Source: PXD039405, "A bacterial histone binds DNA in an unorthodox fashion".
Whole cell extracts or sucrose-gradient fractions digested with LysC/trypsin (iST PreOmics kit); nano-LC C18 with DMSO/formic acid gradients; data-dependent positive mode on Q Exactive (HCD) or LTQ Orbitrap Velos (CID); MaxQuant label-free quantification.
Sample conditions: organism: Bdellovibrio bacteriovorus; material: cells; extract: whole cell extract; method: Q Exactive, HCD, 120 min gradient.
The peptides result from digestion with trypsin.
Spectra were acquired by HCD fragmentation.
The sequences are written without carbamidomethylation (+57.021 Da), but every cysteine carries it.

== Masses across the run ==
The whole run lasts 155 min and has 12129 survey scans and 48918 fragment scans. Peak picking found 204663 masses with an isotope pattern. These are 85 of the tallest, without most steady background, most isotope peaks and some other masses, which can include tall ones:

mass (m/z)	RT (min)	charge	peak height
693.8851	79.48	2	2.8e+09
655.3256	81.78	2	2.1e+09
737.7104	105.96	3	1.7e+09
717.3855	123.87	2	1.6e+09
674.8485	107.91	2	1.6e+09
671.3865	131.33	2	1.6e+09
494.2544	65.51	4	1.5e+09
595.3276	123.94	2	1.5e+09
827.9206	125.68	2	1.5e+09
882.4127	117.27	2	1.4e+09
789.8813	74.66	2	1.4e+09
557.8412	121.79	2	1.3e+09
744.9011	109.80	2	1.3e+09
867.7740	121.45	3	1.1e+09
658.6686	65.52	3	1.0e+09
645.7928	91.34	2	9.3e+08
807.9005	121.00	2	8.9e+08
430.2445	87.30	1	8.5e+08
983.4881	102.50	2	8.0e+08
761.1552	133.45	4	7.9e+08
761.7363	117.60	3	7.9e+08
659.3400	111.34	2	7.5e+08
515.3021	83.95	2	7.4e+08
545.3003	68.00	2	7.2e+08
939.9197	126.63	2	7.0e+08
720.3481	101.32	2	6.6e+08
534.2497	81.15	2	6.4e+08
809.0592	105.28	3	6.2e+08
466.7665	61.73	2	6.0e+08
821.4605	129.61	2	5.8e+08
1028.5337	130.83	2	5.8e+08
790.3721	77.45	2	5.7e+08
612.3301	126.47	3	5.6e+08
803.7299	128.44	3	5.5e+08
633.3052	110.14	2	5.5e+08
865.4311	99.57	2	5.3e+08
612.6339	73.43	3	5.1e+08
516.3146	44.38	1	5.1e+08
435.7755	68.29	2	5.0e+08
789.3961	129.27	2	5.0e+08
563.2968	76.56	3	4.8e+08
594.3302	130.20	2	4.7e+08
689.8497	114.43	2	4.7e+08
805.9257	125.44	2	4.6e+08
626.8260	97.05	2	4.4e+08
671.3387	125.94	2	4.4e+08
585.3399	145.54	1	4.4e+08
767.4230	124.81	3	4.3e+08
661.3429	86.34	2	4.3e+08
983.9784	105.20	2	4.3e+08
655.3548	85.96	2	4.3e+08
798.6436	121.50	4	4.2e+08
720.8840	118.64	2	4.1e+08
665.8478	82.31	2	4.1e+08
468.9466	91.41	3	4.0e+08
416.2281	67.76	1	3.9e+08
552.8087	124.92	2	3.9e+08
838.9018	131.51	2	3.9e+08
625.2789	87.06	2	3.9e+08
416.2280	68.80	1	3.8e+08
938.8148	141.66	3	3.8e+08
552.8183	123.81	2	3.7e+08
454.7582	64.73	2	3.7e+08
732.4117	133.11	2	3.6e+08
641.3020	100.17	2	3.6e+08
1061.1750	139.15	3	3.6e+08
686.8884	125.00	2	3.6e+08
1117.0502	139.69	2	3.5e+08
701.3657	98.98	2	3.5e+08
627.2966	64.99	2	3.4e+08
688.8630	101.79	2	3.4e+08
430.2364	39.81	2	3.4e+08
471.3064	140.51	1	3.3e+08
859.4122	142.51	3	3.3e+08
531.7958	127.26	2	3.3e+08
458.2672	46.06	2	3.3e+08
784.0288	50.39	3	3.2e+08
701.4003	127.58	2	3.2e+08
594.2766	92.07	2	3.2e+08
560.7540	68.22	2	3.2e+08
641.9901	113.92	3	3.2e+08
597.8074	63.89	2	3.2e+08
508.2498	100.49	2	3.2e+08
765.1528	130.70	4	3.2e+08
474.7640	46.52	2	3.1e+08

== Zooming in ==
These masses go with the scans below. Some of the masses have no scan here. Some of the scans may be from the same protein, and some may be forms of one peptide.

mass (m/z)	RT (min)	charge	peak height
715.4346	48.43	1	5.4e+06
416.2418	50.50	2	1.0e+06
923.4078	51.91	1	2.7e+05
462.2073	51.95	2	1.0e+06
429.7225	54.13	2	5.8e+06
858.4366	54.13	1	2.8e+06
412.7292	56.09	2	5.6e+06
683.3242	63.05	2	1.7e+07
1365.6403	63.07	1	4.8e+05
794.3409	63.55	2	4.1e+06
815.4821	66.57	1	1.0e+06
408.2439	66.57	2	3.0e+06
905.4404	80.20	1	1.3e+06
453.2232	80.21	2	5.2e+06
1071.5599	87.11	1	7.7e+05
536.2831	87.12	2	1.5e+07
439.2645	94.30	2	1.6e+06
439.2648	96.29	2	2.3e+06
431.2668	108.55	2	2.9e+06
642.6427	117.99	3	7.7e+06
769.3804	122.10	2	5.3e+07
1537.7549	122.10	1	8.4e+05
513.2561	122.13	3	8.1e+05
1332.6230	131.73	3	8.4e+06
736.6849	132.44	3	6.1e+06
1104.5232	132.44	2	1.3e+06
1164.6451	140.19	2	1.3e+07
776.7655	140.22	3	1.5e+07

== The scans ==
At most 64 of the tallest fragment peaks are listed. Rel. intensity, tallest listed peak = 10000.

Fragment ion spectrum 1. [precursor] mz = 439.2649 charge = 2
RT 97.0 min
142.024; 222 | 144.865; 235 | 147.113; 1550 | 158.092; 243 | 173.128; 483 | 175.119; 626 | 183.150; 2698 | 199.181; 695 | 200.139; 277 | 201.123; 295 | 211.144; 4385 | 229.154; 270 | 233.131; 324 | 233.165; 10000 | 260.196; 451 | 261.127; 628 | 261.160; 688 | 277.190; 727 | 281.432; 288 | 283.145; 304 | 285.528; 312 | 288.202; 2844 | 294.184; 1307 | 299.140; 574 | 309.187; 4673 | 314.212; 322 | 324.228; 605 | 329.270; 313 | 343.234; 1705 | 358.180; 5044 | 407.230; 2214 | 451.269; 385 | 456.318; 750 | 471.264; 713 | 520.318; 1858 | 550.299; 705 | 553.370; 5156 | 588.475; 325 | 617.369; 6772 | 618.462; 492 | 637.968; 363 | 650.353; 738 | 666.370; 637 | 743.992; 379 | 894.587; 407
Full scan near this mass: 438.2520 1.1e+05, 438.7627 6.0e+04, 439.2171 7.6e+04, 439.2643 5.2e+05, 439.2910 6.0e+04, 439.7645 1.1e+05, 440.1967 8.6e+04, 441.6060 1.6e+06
Candidates, best first:
1. FIPLM[+15.9949]IK [98%]
Explained peaks:
y1+	147.113
IP-CO internal	183.150
IP internal	211.144
LM[+15.9949]-CO internal	233.131
a2+	233.165
y2+	260.196
LM[+15.9949] internal	261.127
b2+	261.160
y5-CH4SO++	277.190
y5++	309.187
IPL internal	324.228
y3-CH4SO+	343.234
PLM[+15.9949] internal	358.180
y3+	407.230
y4-CH4SO+	456.318
IPLM[+15.9949] internal	471.264
y4+	520.318
y5-CH4SO+	553.370
y5+	617.369

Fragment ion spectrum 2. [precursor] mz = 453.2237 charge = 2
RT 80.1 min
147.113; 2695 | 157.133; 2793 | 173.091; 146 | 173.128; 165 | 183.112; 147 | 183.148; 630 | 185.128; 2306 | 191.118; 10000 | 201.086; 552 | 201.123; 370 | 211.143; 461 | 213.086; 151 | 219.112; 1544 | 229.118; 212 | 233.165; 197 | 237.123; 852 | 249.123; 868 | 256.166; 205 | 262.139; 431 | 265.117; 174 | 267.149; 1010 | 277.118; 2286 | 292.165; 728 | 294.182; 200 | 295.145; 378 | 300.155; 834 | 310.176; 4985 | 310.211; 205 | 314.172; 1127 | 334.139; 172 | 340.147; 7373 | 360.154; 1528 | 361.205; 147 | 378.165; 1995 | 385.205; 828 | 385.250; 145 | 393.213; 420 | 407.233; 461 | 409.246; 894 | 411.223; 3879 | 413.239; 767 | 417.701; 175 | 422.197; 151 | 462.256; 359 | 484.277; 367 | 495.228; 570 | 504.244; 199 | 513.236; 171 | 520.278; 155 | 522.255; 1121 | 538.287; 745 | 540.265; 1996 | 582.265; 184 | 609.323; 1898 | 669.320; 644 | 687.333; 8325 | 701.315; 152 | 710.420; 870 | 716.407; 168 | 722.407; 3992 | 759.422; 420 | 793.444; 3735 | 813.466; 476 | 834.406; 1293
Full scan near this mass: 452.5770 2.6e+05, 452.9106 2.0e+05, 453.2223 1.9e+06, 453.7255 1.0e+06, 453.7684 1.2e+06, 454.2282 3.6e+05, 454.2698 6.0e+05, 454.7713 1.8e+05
Candidates, best first:
1. AFFETYK [99%]
Explained peaks:
y1+	147.113
a2+	191.118
b2+	219.112
TY-CO internal	237.123
FE-CO internal	249.123
TY internal	265.117
FF-CO internal	267.149
FE internal	277.118
y2-H2O+	292.165
FF internal	295.145
y2+	310.176
FET-H2O internal	360.154
FET internal	378.165
y3-H2O+	393.213
y3+	411.223
y6++	417.701
b4+	495.228
y4-H2O+	522.255
y4+	540.265
y5-H2O+	669.320
y5+	687.333
y6+	834.406

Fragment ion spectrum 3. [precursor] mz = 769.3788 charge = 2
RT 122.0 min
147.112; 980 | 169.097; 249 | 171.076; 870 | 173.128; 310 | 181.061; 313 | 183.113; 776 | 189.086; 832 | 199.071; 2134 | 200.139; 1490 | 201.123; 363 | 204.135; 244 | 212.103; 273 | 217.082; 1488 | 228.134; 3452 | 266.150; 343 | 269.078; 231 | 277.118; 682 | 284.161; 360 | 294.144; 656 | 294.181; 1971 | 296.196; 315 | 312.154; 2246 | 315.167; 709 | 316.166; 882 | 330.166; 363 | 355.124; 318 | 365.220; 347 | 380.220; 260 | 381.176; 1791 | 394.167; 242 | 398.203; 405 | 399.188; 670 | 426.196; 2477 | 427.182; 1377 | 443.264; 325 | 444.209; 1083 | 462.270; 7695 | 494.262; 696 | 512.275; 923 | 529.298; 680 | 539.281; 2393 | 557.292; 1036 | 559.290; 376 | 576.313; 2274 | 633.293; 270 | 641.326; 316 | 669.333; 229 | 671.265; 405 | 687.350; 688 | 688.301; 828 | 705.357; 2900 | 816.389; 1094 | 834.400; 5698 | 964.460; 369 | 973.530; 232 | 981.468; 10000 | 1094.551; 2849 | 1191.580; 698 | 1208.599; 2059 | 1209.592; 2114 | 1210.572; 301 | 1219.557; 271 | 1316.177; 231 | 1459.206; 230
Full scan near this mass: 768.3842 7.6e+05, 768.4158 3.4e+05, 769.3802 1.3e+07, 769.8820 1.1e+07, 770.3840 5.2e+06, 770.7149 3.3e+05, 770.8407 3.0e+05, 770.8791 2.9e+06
Candidates, best first:
1. ESLNLFEENPAFK [99%]
Explained peaks:
y1+	147.112
PA internal	169.097
SL-CO internal	173.128
SL-H2O internal	183.113
a2+	189.086
b2-H2O+	199.071
LN-CO internal	200.139
SL internal	201.123
NP internal	212.103
b2+	217.082
LN internal	228.134
FE internal	277.118
y2+	294.181
b3-H2O+	312.154
SLN internal	315.167
PAF internal	316.166
b3+	330.166
y3+	365.220
b4-H2O+	426.196
b4-NH3+	427.182
b4+	444.209
y4+	462.270
a5+	529.298
b5-H2O+	539.281
b5+	557.292
y5-NH3+	559.290
y5+	576.313
y6-H2O+	687.350
y6+	705.357
y7+	834.400
y8+	981.468
y9+	1094.551
y10+	1208.599

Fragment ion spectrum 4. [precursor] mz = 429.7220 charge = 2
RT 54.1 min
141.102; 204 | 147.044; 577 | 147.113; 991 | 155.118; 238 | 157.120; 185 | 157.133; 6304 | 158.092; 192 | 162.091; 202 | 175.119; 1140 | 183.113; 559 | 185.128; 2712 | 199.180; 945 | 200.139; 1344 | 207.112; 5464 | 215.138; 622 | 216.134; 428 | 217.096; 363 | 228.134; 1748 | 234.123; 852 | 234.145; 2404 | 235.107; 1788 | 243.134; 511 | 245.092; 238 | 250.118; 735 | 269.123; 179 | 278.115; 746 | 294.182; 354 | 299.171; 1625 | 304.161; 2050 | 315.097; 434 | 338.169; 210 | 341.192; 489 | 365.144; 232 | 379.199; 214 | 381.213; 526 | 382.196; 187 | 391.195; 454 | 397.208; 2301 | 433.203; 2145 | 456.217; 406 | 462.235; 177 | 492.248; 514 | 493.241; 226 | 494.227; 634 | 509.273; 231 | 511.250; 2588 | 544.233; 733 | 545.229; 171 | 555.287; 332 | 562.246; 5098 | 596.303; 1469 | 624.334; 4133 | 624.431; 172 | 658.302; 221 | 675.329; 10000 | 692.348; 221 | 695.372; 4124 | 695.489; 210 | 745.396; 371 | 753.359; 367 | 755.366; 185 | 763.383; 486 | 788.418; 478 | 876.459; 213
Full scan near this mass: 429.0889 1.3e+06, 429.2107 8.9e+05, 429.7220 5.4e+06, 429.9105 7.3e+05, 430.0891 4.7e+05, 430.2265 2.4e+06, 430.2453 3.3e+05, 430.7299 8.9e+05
Candidates, best first:
1. YAINYSK [99%]
Explained peaks:
y1+	147.113
a2+	207.112
y2-H2O+	216.134
b2-H2O+	217.096
y2+	234.145
b2+	235.107
y5-NH3++	304.161
NYS internal	365.144
y3-H2O+	379.199
INY internal	391.195
y3+	397.208
b4+	462.235
y4-H2O+	493.241
y4-NH3+	494.227
y4+	511.250
y5+	624.334
y6+	695.372
Probable second peptide in the scan: NIAIIAHVDHGK (3+, m/z 429.91): b2+ 228.134, b3+ 299.171, y3+ 341.192, y4+ 456.217, y5+ 555.287, y6+ 692.348, y7+ 763.383

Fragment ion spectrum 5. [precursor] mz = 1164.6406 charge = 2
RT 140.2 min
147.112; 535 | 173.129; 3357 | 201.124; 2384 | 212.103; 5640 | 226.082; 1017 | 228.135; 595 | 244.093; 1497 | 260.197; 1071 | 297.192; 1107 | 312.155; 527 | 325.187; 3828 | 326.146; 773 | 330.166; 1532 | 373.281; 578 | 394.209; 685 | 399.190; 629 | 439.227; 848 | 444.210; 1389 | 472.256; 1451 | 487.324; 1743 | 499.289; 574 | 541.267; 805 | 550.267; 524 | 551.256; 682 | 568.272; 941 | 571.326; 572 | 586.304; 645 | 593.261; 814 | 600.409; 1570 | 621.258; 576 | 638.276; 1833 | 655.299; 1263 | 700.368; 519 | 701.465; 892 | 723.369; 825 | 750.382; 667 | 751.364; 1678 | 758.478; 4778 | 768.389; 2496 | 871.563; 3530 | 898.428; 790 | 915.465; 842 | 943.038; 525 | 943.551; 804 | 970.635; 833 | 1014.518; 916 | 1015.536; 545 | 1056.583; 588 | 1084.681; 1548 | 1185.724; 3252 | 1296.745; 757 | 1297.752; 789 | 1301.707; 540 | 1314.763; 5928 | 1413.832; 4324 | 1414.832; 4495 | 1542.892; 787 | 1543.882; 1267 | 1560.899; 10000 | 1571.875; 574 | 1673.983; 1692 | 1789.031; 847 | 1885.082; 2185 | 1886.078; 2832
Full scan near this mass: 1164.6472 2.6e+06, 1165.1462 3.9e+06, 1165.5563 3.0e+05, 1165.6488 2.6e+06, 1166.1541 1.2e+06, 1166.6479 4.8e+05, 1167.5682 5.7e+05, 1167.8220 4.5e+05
Candidates, best first:
1. SIENPNIFVETNVLGTLNLLK [99%]
Explained peaks:
y1+	147.112
a2+	173.129
b2+	201.124
NP internal	212.103
EN-H2O internal	226.082
NI internal	228.135
EN internal	244.093
y2+	260.197
b3-H2O+	312.155
PNI internal	325.187
NPN internal	326.146
b3+	330.166
y3+	373.281
NPNI internal	439.227
b4+	444.210
PNIF internal	472.256
y4+	487.324
b5+	541.267
PNIFV internal	571.326
y5+	600.409
b6-NH3+	638.276
b6+	655.299
PNIFVE internal	700.368
b7-H2O+	750.382
b7-NH3+	751.364
y7+	758.478
b7+	768.389
y8+	871.563
b8-NH3+	898.428
b8+	915.465
y17++	943.038
y9+	970.635
b9+	1014.518
y10+	1084.681
y11+	1185.724
y12-H2O+	1296.745
y12-H2O+ 13C	1297.752
y12+	1314.763
y13+	1413.832
y13+ 13C	1414.832
y14-H2O+	1542.892
y14-NH3+	1543.882
y14+	1560.899
y15+	1673.983
y17+	1885.082
y17+ 13C	1886.078

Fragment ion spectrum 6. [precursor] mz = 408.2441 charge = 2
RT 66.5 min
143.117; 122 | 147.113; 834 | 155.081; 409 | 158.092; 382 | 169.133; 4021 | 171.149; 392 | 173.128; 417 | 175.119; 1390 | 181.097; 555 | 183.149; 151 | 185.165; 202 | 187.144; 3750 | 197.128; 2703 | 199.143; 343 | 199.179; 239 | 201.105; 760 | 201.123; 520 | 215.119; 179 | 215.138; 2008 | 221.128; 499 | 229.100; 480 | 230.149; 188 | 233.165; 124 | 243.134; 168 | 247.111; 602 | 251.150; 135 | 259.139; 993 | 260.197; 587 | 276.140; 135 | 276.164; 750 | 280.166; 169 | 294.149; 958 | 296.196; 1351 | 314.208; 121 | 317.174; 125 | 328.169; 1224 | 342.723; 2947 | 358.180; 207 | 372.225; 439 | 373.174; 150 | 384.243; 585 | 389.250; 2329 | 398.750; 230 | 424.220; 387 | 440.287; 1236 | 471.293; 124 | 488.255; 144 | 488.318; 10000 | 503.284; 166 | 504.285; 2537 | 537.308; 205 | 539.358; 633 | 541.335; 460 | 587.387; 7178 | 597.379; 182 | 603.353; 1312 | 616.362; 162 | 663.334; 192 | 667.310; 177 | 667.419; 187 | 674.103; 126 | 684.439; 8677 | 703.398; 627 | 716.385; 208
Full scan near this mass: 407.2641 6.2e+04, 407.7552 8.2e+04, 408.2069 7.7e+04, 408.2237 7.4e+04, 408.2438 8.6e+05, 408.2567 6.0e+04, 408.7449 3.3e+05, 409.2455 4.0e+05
Candidates, best first:
1. MPVVITR [99%]
Explained peaks:
y1-NH3+	158.092
PV-CO internal	169.133
VV-CO internal	171.149
y1+	175.119
IT-CO internal	187.144
PV internal	197.128
VV internal	199.143
a2+	201.105
IT internal	215.138
b2+	229.100
y2-NH3+	259.139
y2+	276.164
PVV internal	296.196
VIT internal	314.208
b3+	328.169
y6++	342.723
y3-NH3+	372.225
y3+	389.250
y4-NH3+	471.293
y4+	488.318
y5+	587.387
y6-NH3+	667.419
y6+	684.439

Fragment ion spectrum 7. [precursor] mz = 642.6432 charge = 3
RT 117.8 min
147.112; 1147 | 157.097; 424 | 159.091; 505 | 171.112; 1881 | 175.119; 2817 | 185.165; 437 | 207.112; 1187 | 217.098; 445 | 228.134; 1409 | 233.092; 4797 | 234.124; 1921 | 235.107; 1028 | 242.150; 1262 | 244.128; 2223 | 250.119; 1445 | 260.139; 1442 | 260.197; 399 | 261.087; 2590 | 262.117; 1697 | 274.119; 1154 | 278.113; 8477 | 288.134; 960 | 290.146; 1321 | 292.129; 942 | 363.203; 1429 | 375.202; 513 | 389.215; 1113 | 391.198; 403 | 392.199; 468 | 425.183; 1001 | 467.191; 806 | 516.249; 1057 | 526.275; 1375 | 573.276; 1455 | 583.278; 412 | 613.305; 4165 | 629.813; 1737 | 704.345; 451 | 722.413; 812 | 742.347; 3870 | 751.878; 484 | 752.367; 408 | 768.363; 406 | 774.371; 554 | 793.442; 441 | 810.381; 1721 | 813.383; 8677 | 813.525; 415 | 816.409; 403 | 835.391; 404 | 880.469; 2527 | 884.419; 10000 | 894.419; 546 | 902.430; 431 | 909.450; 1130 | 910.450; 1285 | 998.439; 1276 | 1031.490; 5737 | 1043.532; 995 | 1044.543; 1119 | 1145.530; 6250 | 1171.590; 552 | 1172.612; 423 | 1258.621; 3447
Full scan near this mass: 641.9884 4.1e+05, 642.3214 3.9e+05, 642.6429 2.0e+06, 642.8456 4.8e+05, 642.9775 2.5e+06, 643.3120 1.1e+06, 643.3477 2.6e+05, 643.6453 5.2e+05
Candidates, best first:
1. YNFSGVLNFAAESHVDR [99%]
Explained peaks:
GV internal	157.097
y1+	175.119
FS-CO internal	207.112
FS-H2O internal	217.098
LN internal	228.134
NF-CO internal	234.124
FS internal	235.107
SGV internal	244.128
a2+	250.119
b2-NH3+	261.087
NF internal	262.117
FSG-H2O internal	274.119
b2+	278.113
y2+	290.146
FSG internal	292.129
LNF internal	375.202
y3+	389.215
FSGV internal	391.198
b3+	425.183
y9++	516.249
y4+	526.275
y10++	573.276
y5+	613.305
y11++	629.813
y6+	742.347
b15-NH3++	810.381
y7+	813.383
y8+	884.419
y9+	1031.490
y10+	1145.530
y11+	1258.621

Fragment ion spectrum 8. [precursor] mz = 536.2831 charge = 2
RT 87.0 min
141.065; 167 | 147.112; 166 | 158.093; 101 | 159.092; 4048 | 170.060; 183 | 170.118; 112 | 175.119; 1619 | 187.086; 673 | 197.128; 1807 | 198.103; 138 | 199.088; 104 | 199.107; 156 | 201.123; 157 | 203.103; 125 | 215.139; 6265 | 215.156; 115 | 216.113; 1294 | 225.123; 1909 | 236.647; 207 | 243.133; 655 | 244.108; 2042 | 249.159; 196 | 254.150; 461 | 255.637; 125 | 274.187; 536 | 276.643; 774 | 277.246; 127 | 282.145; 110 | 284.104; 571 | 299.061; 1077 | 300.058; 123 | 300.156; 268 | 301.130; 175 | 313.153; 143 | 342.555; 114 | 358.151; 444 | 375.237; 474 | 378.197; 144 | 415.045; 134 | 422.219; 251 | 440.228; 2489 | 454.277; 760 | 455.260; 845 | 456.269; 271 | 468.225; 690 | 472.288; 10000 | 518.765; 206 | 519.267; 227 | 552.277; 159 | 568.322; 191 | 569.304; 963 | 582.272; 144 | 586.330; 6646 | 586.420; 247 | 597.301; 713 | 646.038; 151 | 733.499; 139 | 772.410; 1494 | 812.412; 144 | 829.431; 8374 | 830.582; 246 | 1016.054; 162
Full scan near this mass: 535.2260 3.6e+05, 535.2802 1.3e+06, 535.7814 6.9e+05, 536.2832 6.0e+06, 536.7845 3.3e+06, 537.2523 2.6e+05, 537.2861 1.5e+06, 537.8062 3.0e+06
Candidates, best first:
1. ELGWNPTVR [99%]
Explained peaks:
y1-NH3+	158.093
immonium W	159.092
y1+	175.119
PT internal	199.107
TV internal	201.123
a2+	215.139
GW-CO internal	216.113
b2-H2O+	225.123
y4++	236.647
b2+	243.133
GW internal	244.108
y2+	274.187
b3-H2O+	282.145
b3+	300.156
WN internal	301.130
NPT internal	313.153
GWN internal	358.151
y3+	375.237
y6-NH3++	378.197
y4-H2O+	454.277
y4-NH3+	455.260
b4-H2O+	468.225
y4+	472.288
y5-H2O+	568.322
y5-NH3+	569.304
b5-H2O+	582.272
y5+	586.330
y6+	772.410
y7-NH3+	812.412
y7+	829.431

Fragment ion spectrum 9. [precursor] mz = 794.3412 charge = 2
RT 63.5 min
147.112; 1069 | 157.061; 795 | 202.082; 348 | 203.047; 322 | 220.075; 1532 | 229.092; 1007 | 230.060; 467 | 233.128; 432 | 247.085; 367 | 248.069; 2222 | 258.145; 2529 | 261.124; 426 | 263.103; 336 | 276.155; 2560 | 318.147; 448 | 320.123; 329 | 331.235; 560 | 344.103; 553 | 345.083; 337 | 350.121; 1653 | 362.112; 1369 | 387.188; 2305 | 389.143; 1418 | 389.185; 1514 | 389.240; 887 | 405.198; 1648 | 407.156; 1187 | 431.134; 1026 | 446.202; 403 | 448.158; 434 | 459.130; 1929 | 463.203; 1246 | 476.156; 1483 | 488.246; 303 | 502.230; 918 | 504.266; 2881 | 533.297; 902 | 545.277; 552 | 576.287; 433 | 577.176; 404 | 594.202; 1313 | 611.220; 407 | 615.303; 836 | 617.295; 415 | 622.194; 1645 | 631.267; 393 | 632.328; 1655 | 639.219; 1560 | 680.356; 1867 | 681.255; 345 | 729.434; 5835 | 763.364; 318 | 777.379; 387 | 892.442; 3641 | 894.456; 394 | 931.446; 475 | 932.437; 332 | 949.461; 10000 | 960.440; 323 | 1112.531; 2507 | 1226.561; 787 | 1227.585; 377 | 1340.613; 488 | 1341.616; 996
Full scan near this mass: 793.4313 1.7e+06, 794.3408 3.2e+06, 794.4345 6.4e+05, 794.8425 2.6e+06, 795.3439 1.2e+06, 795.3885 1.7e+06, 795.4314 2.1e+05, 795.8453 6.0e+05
Candidates, best first:
1. CSNNYGPYQVEEK [99%]
Explained peaks:
y1+	147.112
SN internal	202.082
a2+	220.075
NN internal	229.092
b2-H2O+	230.060
PY-CO internal	233.128
b2+	248.069
y2-H2O+	258.145
PY internal	261.124
y2+	276.155
YGP internal	318.147
b3-H2O+	344.103
b3-NH3+	345.083
b3+	362.112
y3-H2O+	387.188
PYQ internal	389.185
y3+	405.198
GPYQ internal	446.202
a4+	448.158
b4-NH3+	459.130
b4+	476.156
y4+	504.266
a5+	611.220
y5-NH3+	615.303
PYQVE internal	617.295
b5-NH3+	622.194
y5+	632.328
b5+	639.219
y6-H2O+	777.379
y7+	892.442
y8-H2O+	931.446
y8-NH3+	932.437
y8+	949.461
y9+	1112.531
y10+	1226.561
y11+	1340.613

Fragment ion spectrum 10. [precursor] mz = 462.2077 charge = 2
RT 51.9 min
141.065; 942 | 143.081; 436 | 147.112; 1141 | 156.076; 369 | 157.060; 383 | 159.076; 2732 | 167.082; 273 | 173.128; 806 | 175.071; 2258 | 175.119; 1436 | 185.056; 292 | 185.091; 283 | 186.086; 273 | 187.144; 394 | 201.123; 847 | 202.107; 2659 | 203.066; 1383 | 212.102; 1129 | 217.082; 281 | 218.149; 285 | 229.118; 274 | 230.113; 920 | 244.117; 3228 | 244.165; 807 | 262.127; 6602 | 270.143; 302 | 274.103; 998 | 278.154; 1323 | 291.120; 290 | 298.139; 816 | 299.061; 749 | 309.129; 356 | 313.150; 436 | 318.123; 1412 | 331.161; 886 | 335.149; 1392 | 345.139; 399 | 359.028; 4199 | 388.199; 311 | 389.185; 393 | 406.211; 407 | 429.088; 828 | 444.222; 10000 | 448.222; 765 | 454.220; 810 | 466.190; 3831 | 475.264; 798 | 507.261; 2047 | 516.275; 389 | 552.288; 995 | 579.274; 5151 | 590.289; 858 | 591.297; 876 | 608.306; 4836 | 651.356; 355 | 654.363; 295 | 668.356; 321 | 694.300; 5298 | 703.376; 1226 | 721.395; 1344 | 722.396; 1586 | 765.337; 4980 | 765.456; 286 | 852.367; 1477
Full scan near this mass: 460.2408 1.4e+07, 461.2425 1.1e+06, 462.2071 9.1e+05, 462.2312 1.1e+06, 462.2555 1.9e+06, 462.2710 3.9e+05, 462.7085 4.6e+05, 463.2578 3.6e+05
Candidates, best first:
1. ASADLMCR [99%]
Explained peaks:
b2-H2O+	141.065
b2+	159.076
y1+	175.119
b3-H2O+	212.102
b3+	230.113
SAD internal	274.103
y2-NH3+	318.123
y2+	335.149
b4+	345.139
y3+	466.190
y4+	579.274
y5+	694.300
y6+	765.337
y7+	852.367

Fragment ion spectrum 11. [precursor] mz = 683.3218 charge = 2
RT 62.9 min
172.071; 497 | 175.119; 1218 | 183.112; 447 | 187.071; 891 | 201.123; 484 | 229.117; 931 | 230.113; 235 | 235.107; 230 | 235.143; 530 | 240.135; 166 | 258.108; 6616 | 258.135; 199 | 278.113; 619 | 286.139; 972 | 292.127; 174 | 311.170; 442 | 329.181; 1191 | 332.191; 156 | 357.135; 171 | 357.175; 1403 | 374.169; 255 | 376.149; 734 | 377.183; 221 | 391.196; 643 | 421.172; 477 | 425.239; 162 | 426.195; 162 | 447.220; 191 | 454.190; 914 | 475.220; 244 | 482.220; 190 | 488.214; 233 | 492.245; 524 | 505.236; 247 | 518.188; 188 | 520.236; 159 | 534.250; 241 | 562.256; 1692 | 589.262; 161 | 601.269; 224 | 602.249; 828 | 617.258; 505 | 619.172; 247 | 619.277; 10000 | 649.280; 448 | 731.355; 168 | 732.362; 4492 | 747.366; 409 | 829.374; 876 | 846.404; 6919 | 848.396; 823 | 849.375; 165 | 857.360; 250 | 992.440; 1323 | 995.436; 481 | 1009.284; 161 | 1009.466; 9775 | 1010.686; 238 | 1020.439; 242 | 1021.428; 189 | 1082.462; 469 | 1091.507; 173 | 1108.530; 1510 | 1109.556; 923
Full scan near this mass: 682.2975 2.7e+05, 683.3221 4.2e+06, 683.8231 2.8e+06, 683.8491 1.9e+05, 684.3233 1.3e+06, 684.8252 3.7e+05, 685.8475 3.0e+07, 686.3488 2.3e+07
Candidates, best first:
1. AGEVYNLGGNSER [99%]
Explained peaks:
GN internal	172.071
y1+	175.119
GE internal	187.071
EV-CO internal	201.123
EV internal	229.117
a3+	230.113
b3+	258.108
YN internal	278.113
GEV internal	286.139
a4+	329.181
b4+	357.175
y3-NH3+	374.169
VYN internal	377.183
y3+	391.196
y4-NH3+	488.214
a5+	492.245
y4+	505.236
b5+	520.236
y5+	562.256
y6-H2O+	601.269
y6-NH3+	602.249
b6-NH3+	617.258
y6+	619.277
y7+	732.362
b7+	747.366
y8-NH3+	829.374
y8+	846.404
y9-NH3+	992.440
y9+	1009.466
y10-NH3+	1091.507
y10+	1108.530

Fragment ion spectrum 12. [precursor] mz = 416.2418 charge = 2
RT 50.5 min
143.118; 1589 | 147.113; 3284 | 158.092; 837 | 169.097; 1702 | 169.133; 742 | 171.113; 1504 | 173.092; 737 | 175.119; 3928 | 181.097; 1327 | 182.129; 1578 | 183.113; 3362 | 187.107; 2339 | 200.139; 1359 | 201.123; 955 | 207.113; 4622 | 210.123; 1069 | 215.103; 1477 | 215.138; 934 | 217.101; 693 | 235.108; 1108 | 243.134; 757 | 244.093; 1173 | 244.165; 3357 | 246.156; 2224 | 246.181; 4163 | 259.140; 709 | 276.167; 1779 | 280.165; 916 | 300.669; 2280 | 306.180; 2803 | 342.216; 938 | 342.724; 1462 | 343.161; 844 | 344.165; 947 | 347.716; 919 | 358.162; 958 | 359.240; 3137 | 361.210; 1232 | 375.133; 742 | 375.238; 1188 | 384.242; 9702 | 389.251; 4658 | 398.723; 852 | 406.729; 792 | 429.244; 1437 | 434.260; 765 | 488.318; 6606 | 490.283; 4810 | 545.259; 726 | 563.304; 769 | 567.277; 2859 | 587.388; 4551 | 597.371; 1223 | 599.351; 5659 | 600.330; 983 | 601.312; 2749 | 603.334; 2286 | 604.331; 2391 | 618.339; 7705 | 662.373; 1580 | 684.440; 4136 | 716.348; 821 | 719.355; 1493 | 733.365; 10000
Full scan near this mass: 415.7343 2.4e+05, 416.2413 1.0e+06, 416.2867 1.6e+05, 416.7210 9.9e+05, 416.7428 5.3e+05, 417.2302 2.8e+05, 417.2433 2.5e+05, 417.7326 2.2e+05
Against scan 6, this peptide measures about 16.00 Da heavier. Recurring here: that scan's y1+, y2+, y3+, y4+, y5+, y6+ and y6++. Moved by the same mass: scan 6's b3+ to 344.165.
Candidates, best first:
1. M[+15.9949]PVVITR [99%]
Explained peaks:
y1-NH3+	158.092
y1+	175.119
b2-CH4SO+	181.097
a2+	217.101
y2-NH3+	259.140
y2+	276.167
b3-CH4SO+	280.165
y6++	342.724
b3+	344.165
p-CH4SO++	384.242
y3+	389.251
y4+	488.318
y5+	587.388
y6+	684.440
Probable second peptide in the scan: VDQMLAR (2+, m/z 416.72): b2+ 215.103, y2+ 246.156, b3+ 343.161, y3+ 359.240, y4+ 490.283, y5+ 618.339, y6+ 733.365

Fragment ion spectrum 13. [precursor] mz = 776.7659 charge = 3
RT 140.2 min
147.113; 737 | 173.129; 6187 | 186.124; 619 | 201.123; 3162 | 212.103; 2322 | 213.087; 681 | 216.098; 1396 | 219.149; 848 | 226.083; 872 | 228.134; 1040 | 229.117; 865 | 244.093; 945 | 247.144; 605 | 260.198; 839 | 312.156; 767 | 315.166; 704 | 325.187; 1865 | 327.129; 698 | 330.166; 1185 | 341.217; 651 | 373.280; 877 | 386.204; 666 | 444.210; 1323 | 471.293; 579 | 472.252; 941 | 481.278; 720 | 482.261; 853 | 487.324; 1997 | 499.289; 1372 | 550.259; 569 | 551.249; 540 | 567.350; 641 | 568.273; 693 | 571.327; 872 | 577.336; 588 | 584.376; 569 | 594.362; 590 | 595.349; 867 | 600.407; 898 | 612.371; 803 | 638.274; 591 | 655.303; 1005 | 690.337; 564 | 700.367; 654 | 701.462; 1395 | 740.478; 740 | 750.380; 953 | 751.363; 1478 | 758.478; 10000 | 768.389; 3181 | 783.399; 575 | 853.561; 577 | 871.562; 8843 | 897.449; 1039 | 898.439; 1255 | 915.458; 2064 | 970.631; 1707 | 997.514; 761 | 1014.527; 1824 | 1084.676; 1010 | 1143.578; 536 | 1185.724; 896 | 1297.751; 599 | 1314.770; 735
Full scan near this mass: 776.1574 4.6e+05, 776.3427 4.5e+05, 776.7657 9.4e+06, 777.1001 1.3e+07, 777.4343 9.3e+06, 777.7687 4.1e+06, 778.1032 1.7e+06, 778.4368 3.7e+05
The same neutral mass as scan 5, in a different charge state and at about the same time. Recurring here: scan 5's y4+, y5+, y7+, y8+, y9+, y10+, y11+ and y12+.
Candidates, best first:
1. SIENPNIFVETNVLGTLNLLK [99%]
Explained peaks:
y1+	147.113
a2+	173.129
b2+	201.123
NP internal	212.103
TN internal	216.098
FV-CO internal	219.149
EN-H2O internal	226.083
NI internal	228.134
VE internal	229.117
EN internal	244.093
FV internal	247.144
y2+	260.198
b3-H2O+	312.156
TNV internal	315.166
PNI internal	325.187
b3+	330.166
LNL internal	341.217
y3+	373.280
GTLN internal	386.204
b4+	444.210
PNIF internal	472.252
y4+	487.324
PNIFV internal	571.327
y5+	600.407
b6-NH3+	638.274
b6+	655.303
PNIFVE internal	700.367
y6+	701.462
b7-H2O+	750.380
b7-NH3+	751.363
y7+	758.478
b7+	768.389
y8-H2O+	853.561
y8+	871.562
b8-H2O+	897.449
b8-NH3+	898.439
b8+	915.458
y9+	970.631
b9+	1014.527
y10+	1084.676
b10+	1143.578
y11+	1185.724
y12-NH3+	1297.751
y12+	1314.770

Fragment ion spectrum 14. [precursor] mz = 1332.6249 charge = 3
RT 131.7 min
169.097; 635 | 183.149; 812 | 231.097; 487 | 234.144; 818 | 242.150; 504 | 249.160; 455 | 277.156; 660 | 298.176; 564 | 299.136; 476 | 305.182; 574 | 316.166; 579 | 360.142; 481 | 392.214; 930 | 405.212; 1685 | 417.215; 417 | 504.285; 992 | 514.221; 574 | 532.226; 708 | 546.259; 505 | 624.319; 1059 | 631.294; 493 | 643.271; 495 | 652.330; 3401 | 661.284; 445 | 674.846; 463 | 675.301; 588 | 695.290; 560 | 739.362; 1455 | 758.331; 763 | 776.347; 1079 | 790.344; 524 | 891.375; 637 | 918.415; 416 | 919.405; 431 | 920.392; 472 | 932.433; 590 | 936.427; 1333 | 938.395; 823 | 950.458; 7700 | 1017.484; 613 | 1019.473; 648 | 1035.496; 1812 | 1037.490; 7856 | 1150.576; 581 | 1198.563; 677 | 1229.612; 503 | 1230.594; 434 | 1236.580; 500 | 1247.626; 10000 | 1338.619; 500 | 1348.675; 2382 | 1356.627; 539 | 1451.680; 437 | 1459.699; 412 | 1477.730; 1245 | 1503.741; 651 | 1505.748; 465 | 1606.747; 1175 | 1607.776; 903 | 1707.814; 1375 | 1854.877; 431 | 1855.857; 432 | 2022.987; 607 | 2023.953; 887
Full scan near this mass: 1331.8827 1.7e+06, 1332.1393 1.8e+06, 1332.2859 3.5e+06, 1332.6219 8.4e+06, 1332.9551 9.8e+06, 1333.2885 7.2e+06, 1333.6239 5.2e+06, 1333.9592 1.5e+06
Candidates, best first:
1. YLQVSTDEVYGTLQMEDPAFTEETPISPNSPYSASK selected as M+1 [98%]
Explained peaks:
PA internal	169.097
TE internal	231.097
y2+	234.144
LQ internal	242.150
a2+	249.160
b2+	277.156
PIS internal	298.176
SPN internal	299.136
y3+	305.182
PAF internal	316.166
TEE internal	360.142
y4+	392.214
b3+	405.212
PAFT internal	417.215
b4+	504.285
PAFTE internal	546.259
y12++	624.319
y6+	652.330
y13++	674.846
PAFTEE internal	675.301
y7+	739.362
b8-H2O+	918.415
b8-NH3+	919.405
b8+	936.427
y9+	950.458
b9-H2O+	1017.484
y10-H2O+	1019.473
b9+	1035.496
y10+	1037.490
y11+	1150.576
b10+	1198.563
y12-H2O+	1229.612
y12-NH3+	1230.594
y12+	1247.626
b12-H2O+	1338.619
y13+	1348.675
b12+	1356.627
y14-H2O+	1459.699
y14+	1477.730
y15+	1606.747
y16+	1707.814
y17+	1854.877
y19+	2022.987

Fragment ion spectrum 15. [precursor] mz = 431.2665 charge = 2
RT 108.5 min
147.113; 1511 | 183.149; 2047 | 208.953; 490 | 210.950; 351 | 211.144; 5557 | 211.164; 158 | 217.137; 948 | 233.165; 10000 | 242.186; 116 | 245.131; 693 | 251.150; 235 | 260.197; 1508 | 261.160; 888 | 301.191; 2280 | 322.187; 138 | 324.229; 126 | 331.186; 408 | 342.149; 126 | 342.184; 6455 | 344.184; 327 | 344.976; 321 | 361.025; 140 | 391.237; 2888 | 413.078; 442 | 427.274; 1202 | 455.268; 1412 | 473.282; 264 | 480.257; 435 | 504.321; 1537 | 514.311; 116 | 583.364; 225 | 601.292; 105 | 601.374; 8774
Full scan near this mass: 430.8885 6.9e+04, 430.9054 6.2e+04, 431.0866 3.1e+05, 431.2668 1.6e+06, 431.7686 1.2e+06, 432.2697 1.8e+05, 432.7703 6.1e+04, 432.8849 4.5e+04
Compared with scan 1, the neutral mass is about 16.00 Da lighter. Shared peaks include that scan's b2+, y1+ and y2+. Shifted by that mass, divided by the ion's charge: scan 1's y3+ to 391.237, y4+ to 504.321, y5+ to 601.374, y5++ to 301.191.
Candidates, best first:
1. FIPLMIK [99%]
Explained peaks:
y1+	147.113
IP-CO internal	183.149
IP internal	211.144
LM-CO internal	217.137
a2+	233.165
y2-H2O+	242.186
LM internal	245.131
y2+	260.197
b2+	261.160
y5++	301.191
IPL internal	324.229
PLM internal	342.184
y3+	391.237
IPLM internal	455.268
y4+	504.321
y5+	601.374

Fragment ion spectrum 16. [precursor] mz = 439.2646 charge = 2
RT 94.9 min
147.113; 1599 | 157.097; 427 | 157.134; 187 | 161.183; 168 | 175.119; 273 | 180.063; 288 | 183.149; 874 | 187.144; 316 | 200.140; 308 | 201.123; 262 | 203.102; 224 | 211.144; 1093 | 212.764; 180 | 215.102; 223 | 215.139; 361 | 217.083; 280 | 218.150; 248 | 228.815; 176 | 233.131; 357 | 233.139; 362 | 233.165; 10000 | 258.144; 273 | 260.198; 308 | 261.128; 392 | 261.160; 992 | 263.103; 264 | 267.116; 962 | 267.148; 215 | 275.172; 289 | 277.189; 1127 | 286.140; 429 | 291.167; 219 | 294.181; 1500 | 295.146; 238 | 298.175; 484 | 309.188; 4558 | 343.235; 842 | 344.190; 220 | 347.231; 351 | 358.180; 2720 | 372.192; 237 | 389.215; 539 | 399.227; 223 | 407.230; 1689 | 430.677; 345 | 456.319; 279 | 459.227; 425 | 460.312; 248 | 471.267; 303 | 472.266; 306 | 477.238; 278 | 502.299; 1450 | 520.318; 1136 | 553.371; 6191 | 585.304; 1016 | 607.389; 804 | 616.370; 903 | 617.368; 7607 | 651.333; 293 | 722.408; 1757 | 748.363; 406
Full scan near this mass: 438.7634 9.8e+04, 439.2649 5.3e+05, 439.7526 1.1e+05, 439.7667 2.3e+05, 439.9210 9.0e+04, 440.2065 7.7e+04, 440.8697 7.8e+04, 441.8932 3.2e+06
Same precursor as scan 1, but 2 min earlier. Recurring here: scan 1's b2+, y1+, y2+, y3+, y4+, y5+ and y5++.
Candidates, best first:
1. FIPLM[+15.9949]IK [95%]
Explained peaks:
y1+	147.113
IP-CO internal	183.149
IP internal	211.144
LM[+15.9949]-CO internal	233.131
a2+	233.165
y2+	260.198
LM[+15.9949] internal	261.128
b2+	261.160
y5-CH4SO++	277.189
y5++	309.188
y3-CH4SO+	343.235
PLM[+15.9949] internal	358.180
y3+	407.230
y4-CH4SO+	456.319
y4+	520.318
y5-CH4SO+	553.371
y5+	617.368

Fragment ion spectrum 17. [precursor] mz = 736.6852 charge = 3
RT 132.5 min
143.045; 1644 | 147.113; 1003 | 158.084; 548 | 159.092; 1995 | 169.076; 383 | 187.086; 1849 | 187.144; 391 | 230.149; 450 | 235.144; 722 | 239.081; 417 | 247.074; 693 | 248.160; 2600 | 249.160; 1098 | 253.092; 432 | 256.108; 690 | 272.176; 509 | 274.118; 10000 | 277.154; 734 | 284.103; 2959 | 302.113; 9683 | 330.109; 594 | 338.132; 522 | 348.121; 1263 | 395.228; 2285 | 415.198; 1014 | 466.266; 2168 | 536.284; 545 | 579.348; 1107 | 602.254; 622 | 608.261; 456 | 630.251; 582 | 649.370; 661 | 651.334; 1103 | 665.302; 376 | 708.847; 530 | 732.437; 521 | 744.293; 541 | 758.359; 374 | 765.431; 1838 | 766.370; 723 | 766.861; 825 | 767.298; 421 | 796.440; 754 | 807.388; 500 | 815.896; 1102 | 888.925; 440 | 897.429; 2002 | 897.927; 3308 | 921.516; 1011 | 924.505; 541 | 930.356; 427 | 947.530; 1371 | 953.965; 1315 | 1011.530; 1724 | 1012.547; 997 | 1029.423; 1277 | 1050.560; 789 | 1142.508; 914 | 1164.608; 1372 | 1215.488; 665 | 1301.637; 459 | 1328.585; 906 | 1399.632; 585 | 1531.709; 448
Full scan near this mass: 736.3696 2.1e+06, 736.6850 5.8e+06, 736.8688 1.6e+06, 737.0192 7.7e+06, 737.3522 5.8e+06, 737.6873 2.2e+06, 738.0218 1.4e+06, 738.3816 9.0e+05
Candidates, best first:
1. DWIYVDDHNEGVWLAFTK [99%]
Explained peaks:
y1+	147.113
immonium W	159.092
y2-H2O+	230.149
y2+	248.160
IY-CO internal	249.160
DH internal	253.092
a2+	274.118
IY internal	277.154
b2-H2O+	284.103
b2+	302.113
y3+	395.228
b3+	415.198
y4+	466.266
y5+	579.348
y11++	651.334
y12++	708.847
y6+	765.431
y13++	766.370
y14-NH3++	807.388
y14++	815.896
y15++	897.429
y15++ 13C	897.927
y8+	921.516
y16++	953.965
y9+	1050.560
y10+	1164.608
y13+	1531.709
Probable second peptide in the scan: MDTISQFLTM[+15.9949]IR (2+, m/z 736.37): b2+ 247.074, b3+ 348.121, y4+ 536.284, y5+ 649.370, y6+ 796.440, y8+ 1011.530

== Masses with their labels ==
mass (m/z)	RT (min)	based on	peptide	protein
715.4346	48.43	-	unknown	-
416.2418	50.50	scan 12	M[+15.9949]PVVITR	rmlB
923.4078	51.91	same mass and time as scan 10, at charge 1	ASADLMCR	rmlB
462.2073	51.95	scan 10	ASADLMCR	rmlB
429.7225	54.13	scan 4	YAINYSK	rmlB
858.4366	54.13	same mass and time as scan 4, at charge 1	YAINYSK	rmlB
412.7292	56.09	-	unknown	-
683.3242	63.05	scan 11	AGEVYNLGGNSER	rmlB
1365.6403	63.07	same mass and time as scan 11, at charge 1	AGEVYNLGGNSER	rmlB
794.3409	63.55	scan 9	CSNNYGPYQVEEK	rmlB
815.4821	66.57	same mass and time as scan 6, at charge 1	MPVVITR	rmlB
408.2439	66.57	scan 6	MPVVITR	rmlB
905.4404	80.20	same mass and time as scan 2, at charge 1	AFFETYK	rmlB
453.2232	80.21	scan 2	AFFETYK	rmlB
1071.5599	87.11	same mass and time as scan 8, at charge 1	ELGWNPTVR	rmlB
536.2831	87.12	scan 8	ELGWNPTVR	rmlB
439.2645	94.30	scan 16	FIPLM[+15.9949]IK	rmlB
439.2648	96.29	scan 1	FIPLM[+15.9949]IK	rmlB
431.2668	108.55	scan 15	FIPLMIK	rmlB
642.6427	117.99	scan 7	YNFSGVLNFAAESHVDR	rmlB
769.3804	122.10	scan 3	ESLNLFEENPAFK	rmlB
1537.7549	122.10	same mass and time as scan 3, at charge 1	ESLNLFEENPAFK	rmlB
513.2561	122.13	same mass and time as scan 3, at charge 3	ESLNLFEENPAFK	rmlB
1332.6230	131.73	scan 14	YLQVSTDEVYGTLQMEDPAFTEETPISPNSPYSASK selected as M+1	rmlB
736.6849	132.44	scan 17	DWIYVDDHNEGVWLAFTK	rmlB
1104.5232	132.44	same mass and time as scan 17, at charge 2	DWIYVDDHNEGVWLAFTK	rmlB
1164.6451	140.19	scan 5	SIENPNIFVETNVLGTLNLLK	rmlB
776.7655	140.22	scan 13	SIENPNIFVETNVLGTLNLLK	rmlB

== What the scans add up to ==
- Scans 1, 2, 3, 4, 5, 6, 7, 8, 9, 10, 11, 12, 13, 14, 15, 16 and 17: 13 peptides of dTDP-glucose 4,6-dehydratase (rmlB, Q6MLY4). These scans cover residues 79-207, 226-243, 246-258, 291-297 and 301-309 of its 328 residues.